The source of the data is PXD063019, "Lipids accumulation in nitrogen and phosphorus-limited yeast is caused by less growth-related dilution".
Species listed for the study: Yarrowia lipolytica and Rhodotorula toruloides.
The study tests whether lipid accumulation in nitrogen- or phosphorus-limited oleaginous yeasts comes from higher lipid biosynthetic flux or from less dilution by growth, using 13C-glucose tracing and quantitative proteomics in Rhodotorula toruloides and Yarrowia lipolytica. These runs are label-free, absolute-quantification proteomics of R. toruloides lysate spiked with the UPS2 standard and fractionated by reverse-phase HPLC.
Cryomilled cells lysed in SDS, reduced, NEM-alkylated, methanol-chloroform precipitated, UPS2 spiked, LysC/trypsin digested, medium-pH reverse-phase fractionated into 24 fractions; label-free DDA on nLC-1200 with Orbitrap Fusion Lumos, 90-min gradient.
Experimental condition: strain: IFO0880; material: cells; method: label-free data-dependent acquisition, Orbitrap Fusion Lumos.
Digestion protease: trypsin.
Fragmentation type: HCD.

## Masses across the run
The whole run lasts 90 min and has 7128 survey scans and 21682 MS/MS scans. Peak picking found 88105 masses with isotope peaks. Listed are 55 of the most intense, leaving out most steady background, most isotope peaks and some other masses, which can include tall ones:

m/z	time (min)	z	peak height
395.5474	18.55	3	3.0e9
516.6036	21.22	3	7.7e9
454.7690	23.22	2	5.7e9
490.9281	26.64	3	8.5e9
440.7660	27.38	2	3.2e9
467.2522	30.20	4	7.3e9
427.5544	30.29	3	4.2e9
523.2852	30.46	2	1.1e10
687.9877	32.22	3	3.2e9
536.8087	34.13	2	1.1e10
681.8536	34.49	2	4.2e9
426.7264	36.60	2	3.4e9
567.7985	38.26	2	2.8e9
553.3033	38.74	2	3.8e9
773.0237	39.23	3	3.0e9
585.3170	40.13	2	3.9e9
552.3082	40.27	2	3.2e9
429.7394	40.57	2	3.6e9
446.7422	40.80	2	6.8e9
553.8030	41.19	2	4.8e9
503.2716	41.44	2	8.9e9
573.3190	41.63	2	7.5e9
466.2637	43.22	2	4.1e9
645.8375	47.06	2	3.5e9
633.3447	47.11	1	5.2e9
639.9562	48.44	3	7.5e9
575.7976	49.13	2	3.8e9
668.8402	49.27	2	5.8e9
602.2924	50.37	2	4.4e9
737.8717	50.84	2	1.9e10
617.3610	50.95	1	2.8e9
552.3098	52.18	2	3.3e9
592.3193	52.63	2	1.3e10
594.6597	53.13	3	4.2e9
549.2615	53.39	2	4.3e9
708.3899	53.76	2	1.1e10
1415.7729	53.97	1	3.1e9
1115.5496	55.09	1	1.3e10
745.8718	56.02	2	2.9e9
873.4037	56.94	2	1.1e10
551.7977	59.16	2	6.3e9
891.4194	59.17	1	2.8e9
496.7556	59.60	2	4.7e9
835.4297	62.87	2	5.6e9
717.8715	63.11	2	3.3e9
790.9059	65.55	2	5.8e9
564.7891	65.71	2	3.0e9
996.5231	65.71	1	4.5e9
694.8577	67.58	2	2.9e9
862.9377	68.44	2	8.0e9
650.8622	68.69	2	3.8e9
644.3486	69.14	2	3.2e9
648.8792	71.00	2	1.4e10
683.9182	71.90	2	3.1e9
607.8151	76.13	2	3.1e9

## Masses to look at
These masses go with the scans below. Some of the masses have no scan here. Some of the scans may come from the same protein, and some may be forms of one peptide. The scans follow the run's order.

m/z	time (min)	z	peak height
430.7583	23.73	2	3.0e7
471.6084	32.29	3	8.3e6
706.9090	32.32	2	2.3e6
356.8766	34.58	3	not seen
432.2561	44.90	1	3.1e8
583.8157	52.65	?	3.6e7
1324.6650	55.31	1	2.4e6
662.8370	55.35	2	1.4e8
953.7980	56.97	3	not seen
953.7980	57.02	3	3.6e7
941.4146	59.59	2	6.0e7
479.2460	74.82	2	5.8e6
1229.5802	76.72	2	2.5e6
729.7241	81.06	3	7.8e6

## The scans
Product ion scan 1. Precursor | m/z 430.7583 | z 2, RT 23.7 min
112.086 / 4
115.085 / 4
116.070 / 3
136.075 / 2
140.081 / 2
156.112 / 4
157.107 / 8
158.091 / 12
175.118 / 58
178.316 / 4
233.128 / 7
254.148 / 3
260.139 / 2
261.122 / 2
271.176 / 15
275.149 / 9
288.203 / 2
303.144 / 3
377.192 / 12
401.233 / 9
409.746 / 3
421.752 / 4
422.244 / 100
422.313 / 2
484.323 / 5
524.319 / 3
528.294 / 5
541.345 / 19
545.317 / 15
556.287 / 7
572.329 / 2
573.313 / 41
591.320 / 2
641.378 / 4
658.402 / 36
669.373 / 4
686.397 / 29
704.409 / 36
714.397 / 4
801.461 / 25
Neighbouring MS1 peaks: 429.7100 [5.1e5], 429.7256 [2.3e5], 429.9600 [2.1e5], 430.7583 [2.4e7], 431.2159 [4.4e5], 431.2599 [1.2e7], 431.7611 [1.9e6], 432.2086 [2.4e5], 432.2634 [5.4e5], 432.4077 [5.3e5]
Marked peaks:
422.244,parent-NH3^2+
175.118,y1
573.313,b5
704.409,y6
658.402,a6
686.397,b6
541.345,y5
545.317,a5
271.176,y5^2+
158.091,y1-NH3
377.192,b3
157.107,y1-H2O
556.287,b5-NH3
484.323,y4
112.086,imm(R-NH3)
421.752,parent-H2O^2+
669.373,b6-NH3
303.144,b2-NH3
524.319,y5-NH3
254.148,int GPV
288.203,y2
136.075,imm(Y)
Match: RYGPVIR
Confidence in the match: 85%
Alternative assignments: something unlisted [15%]

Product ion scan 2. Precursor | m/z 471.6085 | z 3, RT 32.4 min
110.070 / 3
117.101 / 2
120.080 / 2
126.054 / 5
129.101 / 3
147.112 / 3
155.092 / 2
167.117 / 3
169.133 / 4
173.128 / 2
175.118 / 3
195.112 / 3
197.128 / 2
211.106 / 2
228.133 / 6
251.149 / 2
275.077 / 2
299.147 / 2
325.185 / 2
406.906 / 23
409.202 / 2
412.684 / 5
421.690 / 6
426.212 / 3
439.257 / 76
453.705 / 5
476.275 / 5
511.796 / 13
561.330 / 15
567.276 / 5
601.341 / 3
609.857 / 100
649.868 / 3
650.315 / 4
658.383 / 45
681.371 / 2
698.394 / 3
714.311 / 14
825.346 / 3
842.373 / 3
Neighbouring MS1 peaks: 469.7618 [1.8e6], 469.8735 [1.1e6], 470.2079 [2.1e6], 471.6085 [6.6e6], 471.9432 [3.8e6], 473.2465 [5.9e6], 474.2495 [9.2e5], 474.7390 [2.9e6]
Marked peaks:
609.857,y11^2+
439.257,y12^3+
658.383,y12^2+
406.906,y11^3+
561.330,y10^2+
511.796,y9^2+
476.275,y8^2+
169.133,int PV-CO
698.394,y6
649.868,y12-NH3^2+
195.112,b2
175.118,y1
601.341,y5
167.117,a2
197.128,int PV
681.371,y6-NH3
Match: PPPVAPRPGLQQR
Confidence in the match: 99%
Alternative assignments: none

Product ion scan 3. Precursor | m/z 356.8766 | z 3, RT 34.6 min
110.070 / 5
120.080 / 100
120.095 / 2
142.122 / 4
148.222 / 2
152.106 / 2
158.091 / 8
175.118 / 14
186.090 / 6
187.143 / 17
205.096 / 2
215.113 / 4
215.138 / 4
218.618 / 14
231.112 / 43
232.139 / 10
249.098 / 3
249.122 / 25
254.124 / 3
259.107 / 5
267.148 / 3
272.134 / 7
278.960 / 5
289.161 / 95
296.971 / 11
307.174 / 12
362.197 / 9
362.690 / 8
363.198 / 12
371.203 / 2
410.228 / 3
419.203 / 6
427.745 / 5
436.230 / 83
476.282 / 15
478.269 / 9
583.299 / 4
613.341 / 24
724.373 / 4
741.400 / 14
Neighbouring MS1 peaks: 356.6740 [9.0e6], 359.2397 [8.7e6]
Marked peaks:
613.341,y5
187.143,a2
476.282,y4
741.400,y6
175.118,y1
307.174,y5^2+
363.198,y3
478.269,y8^2+
362.197,y6-H2O^2+
158.091,y1-NH3
362.690,y6-NH3^2+
427.745,y7^2+
110.070,imm(H)
724.373,y6-NH3
215.138,b2
371.203,y6^2+
Match: LTLQHLSTR
Confidence in the match: 99%
Alternative assignments: none

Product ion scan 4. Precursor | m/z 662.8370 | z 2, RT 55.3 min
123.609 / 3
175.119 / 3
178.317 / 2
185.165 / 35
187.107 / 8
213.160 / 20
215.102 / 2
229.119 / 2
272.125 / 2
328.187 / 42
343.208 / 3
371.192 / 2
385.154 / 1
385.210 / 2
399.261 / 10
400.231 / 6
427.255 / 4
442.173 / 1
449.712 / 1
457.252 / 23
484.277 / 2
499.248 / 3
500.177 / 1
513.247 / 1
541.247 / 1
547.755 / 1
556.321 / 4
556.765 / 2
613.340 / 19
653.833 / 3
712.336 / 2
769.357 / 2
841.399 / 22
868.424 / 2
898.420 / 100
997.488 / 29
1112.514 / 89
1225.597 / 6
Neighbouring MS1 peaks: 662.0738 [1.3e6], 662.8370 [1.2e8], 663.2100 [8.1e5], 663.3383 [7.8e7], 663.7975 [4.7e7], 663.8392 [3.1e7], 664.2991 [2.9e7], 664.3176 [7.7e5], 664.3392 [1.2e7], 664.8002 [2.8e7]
Marked peaks:
898.420,y9
1112.514,y11
328.187,b3
185.165,a2
997.488,y10
457.252,y5
841.399,y8
213.160,b2
613.340,y7
399.261,a4
187.107,int DV-CO
400.231,y4
1225.597,y12
427.255,b4
556.321,y6
499.248,y10^2+
343.208,y3
175.119,y1
653.833,parent-H2O^2+
385.210,int LDVG
868.424,b8
229.119,int LD
769.357,b7
215.102,int DV
712.336,b6
484.277,b5
556.765,y11^2+
272.125,int DVG
442.173,int VGC(nem)G
449.712,y9^2+
385.154,int VGC(nem)
547.755,y11-H2O^2+
Match: VLDVGC(nem)GVGGPAR
Confidence in the match: 99%
Alternative assignments: none

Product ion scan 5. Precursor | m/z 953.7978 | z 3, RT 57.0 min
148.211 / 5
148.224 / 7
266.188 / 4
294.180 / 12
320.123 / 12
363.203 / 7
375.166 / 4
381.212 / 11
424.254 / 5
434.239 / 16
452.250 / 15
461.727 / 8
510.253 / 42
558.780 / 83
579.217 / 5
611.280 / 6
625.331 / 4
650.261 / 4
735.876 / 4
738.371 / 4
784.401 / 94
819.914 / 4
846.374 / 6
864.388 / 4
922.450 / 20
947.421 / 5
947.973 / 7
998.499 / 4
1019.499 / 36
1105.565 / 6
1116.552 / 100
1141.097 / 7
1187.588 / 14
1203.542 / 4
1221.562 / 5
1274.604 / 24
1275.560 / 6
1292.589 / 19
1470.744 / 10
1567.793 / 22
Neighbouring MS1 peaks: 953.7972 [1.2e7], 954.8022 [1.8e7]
Marked peaks:
1116.552,y11
784.401,y16^2+
558.780,y11^2+
510.253,y10^2+
1019.499,y10
1567.793,y16
922.450,y9
1292.589,b13
452.250,int PPVSA
1187.588,y12
320.123,b3
294.180,int PPV
381.212,int PPVS
1470.744,y15
461.727,y9^2+
363.203,int APPP
1141.097,y24^2+
947.973,y20^2+
846.374,b8-H2O
1105.565,y23^2+
1275.560,b13-NH3
1221.562,b12
579.217,b5
947.421,b9-H2O
738.371,y7
819.914,y17^2+
1203.542,b12-H2O
650.261,b6
864.388,b8
998.499,y21^2+
735.876,y15^2+
Match: FGDMQATLTGQAAPPVSAPPPSGPSGQHR
Confidence in the match: 99%
Alternative assignments: none

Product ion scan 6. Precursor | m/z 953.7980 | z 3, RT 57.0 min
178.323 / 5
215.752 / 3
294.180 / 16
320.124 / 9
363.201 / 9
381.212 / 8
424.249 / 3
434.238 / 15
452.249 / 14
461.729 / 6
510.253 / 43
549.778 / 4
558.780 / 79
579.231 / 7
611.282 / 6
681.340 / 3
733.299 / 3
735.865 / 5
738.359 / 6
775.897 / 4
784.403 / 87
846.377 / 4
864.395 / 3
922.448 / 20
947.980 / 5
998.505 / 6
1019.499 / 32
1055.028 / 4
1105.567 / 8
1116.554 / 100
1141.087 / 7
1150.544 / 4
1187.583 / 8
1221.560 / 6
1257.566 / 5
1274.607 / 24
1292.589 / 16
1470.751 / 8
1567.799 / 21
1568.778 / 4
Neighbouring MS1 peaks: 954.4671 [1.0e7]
Same precursor as scan 5 and at about the same time. Shared peaks include scan 5's y15, y15^2+, y16, y16^2+, y20^2+, y21^2+, y23^2+ and y24^2+.
Marked peaks:
1116.554,y11
784.403,y16^2+
558.780,y11^2+
510.253,y10^2+
1019.499,y10
1274.607,y13
1567.799,y16
922.448,y9
294.180,int PPV
1292.589,b13
452.249,int PPVSA
363.201,int APPP
320.124,b3
1470.751,y15
1187.583,y12
1105.567,y23^2+
381.212,int PPVS
579.231,b5
1141.087,y24^2+
461.729,y9^2+
738.359,y7
1221.560,b12
998.505,y21^2+
735.865,y15^2+
947.980,y20^2+
775.897,y16-NH3^2+
846.377,b8-H2O
549.778,y11-H2O^2+
1055.028,y22^2+
681.340,y6
733.299,b7-H2O
864.395,b8
Match: FGDMQATLTGQAAPPVSAPPPSGPSGQHR
Confidence in the match: 99%
Alternative assignments: none

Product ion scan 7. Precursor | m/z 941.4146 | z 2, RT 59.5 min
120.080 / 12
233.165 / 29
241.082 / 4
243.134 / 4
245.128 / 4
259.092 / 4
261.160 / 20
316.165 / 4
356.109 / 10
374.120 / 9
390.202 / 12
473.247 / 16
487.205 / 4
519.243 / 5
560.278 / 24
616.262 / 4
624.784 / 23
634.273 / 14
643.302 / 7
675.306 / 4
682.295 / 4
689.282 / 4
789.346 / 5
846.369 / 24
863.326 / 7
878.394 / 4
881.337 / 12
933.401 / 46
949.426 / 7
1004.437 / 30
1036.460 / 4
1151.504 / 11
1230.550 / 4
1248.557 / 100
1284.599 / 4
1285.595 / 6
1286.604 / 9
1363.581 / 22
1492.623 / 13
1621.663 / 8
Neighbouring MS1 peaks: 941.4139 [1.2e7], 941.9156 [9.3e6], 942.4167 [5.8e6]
Marked peaks:
1248.557,y13
933.401,y10
1004.437,y11
233.165,a2
846.369,y9
560.278,y6
624.784,y13^2+
1363.581,y14
261.160,b2
473.247,y5
634.273,b5
1492.623,y15
390.202,b3
120.080,imm(F)
1151.504,y12
356.109,int EED-H2O
374.120,int EED
1621.663,y16
949.426,b8
519.243,b4
789.346,y8
487.205,int LEED
243.134,int LE
1230.550,y13-H2O
241.082,int EE-H2O
316.165,int PFA
259.092,int EE
682.295,y14^2+
245.128,int PF
1036.460,b9
675.306,y7
616.262,b5-H2O
878.394,b7
Match: FLEEDPFASGNDSPGSGR
Confidence in the match: 45%
Alternative assignments: FLEEDPFASGNDSPSGGR [40%]

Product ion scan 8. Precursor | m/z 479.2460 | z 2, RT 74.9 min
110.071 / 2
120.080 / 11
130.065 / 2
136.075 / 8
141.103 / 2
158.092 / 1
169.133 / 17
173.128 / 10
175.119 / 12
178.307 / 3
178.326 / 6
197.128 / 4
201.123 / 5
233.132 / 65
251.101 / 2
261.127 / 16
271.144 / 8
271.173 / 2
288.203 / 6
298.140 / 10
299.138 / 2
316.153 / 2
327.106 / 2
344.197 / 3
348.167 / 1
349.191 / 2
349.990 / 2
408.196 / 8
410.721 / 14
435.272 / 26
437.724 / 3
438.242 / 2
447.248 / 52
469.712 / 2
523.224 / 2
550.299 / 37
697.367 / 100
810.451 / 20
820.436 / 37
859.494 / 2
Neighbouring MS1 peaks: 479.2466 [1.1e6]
Marked peaks:
697.367,y5
233.132,a2
447.248,parent-CH4SO^2+
550.299,y4
435.272,y3
810.451,y6
261.127,b2
175.119,y1
120.080,imm(F)
408.196,b3
288.203,y2
197.128,b2-CH4SO
344.197,b3-CH4SO
523.224,b4
349.191,y5^2+
158.092,y1-NH3
Match: M(ox)LFDFIR
Confidence in the match: 99%
Alternative assignments: none

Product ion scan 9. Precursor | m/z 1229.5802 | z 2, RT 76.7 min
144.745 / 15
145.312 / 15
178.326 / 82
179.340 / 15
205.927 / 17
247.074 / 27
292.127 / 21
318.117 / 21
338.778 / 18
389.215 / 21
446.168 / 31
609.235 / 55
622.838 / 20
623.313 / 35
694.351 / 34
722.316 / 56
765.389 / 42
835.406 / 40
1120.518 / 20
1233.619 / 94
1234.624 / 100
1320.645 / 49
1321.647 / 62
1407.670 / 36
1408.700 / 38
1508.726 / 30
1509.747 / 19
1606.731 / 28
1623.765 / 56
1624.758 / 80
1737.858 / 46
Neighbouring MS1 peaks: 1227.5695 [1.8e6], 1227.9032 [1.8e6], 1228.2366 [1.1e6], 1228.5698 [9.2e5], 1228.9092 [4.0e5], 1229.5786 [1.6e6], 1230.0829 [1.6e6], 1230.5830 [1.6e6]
Marked peaks:
1234.624,y13 13C
1233.619,y13
1624.758,y17 13C
1321.647,y14 13C
1623.765,y17
722.316,b6
609.235,b5
1320.645,y14
765.389,y8
835.406,b7
1407.670,y15
623.313,y6
694.351,y7
446.168,b4
1508.726,y16
1606.731,y17-NH3
247.074,b2
292.127,int QY
389.215,y4
318.117,b3
Match: DMAQYLIDTSSPNGTVAASFNGAK
Confidence in the match: 99%
Alternative assignments: none

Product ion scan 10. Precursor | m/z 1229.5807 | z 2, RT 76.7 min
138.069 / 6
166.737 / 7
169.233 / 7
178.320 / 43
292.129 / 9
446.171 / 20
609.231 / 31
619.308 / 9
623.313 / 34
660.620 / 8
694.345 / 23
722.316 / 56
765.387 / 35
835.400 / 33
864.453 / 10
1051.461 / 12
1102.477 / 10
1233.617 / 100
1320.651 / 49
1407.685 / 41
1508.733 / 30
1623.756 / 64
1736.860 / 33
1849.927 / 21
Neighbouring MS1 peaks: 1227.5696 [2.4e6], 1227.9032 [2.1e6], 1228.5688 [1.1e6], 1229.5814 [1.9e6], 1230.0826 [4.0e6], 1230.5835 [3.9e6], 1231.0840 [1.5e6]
Same precursor as scan 9 and at about the same time. Recurring here: that scan's y6, y7, y8, y13, y14, y15, y16 and y17.
Marked peaks:
1233.617,y13
1623.756,y17
722.316,b6
1320.651,y14
1407.685,y15
765.387,y8
623.313,y6
835.400,b7
609.231,b5
1508.733,y16
694.345,y7
1849.927,y19
446.171,b4
864.453,y9
292.129,int QY
Match: DMAQYLIDTSSPNGTVAASFNGAK
Confidence in the match: 99%
Alternative assignments: none

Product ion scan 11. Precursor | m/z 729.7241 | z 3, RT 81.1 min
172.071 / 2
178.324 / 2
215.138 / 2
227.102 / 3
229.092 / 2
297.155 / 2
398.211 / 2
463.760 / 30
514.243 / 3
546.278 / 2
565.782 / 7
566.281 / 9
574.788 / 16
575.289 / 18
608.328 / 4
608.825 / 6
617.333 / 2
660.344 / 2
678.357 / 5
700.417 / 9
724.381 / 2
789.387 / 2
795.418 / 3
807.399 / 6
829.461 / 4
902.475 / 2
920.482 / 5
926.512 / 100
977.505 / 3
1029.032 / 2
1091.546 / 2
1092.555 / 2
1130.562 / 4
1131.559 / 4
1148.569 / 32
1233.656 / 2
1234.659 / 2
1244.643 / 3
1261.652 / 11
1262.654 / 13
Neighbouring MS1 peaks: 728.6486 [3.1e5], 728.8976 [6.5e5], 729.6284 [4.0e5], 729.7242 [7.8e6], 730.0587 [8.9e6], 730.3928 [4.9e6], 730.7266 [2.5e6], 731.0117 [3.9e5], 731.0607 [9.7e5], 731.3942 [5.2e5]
Marked peaks:
926.512,y8
1148.569,b11
463.760,y8^2+
575.289,b11^2+ 13C
574.788,b11^2+
1262.654,b12 13C
1261.652,b12
566.281,b11-H2O^2+ 13C
700.417,y6
565.782,b11-H2O^2+
807.399,b7
920.482,b8
678.357,b6
1131.559,b11-H2O 13C
1130.562,b11-H2O
829.461,y7
977.505,b9
514.243,int PEMR
227.102,int PE
1234.659,a12 13C
902.475,b8-H2O
660.344,b6-H2O
789.387,b7-H2O
229.092,int GNG
1092.555,b10 13C
546.278,b10^2+
172.071,int GN
1091.546,b10
724.381,int PEMRPI
1233.656,a12
215.138,a2
Match: EIQHGIELGNGIPEMRPIAL
Confidence in the match: 90%
Alternative assignments: none

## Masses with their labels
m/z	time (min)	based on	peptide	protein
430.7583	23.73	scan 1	RYGPVIR	DIS3-like exonuclease 2 (A0A0K3CRX3)
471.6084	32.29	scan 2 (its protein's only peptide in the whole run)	PPPVAPRPGLQQR	non-specific serine/threonine protein kinase (A0A0K3CKC1) (rests on one peptide)
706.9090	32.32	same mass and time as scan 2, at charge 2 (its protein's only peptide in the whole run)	PPPVAPRPGLQQR	non-specific serine/threonine protein kinase (A0A0K3CKC1) (rests on one peptide)
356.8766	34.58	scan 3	LTLQHLSTR	DIS3-like exonuclease 2 (A0A0K3CRX3)
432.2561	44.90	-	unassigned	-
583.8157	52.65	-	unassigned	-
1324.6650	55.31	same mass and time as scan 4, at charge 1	VLDVGC(nem)GVGGPAR	BY PROTMAP: gi|472585002|gb|EMS22577.1| sterol 24-C-methyltransferase [Rhodosporidium toruloides NP11] gi|647400861|emb|CDR46685.1| RHTO0S13e00188g1_1 [Rhodosporidium toruloides] (A0A0K3C8B6)
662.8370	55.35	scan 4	VLDVGC(nem)GVGGPAR	BY PROTMAP: gi|472585002|gb|EMS22577.1| sterol 24-C-methyltransferase [Rhodosporidium toruloides NP11] gi|647400861|emb|CDR46685.1| RHTO0S13e00188g1_1 [Rhodosporidium toruloides] (A0A0K3C8B6)
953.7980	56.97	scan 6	FGDMQATLTGQAAPPVSAPPPSGPSGQHR	DIS3-like exonuclease 2 (A0A0K3CRX3)
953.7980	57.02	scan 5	FGDMQATLTGQAAPPVSAPPPSGPSGQHR	DIS3-like exonuclease 2 (A0A0K3CRX3)
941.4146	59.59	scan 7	FLEEDPFASGNDSPGSGR (only a guess)	-
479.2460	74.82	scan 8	M(ox)LFDFIR	P-loop containing nucleoside triphosphate hydrolase protein (A0A0K3C5Z9)
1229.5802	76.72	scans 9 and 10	DMAQYLIDTSSPNGTVAASFNGAK	P-loop containing nucleoside triphosphate hydrolase protein (A0A0K3C5Z9)
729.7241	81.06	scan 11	EIQHGIELGNGIPEMRPIAL	BY PROTMAP: gi|472585002|gb|EMS22577.1| sterol 24-C-methyltransferase [Rhodosporidium toruloides NP11] gi|647400861|emb|CDR46685.1| RHTO0S13e00188g1_1 [Rhodosporidium toruloides] (A0A0K3C8B6)

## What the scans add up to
- Scans 1, 3, 5 and 6: 3 peptides of DIS3-like exonuclease 2 (FGENESH: predicted gene_11.273, A0A0K3CRX3). These scans cover residues 338-366, 1152-1160 and 1271-1277 of its 1450 residues.
- Scans 4 and 11: 2 peptides of BY PROTMAP: gi|472585002|gb|EMS22577.1| sterol 24-C-methyltransferase [Rhodosporidium toruloides NP11] gi|647400861|emb|CDR46685.1| RHTO0S13e00188g1_1 [Rhodosporidium toruloides] (FGENESH: predicted gene_3.271, A0A0K3C8B6). These scans cover residues 108-120 and 227-246 of its 358 residues.
- Scans 8, 9 and 10: 2 peptides of P-loop containing nucleoside triphosphate hydrolase protein (FGENESH: predicted gene_2.154, A0A0K3C5Z9). These scans cover residues 113-136 and 198-204 of its 319 residues.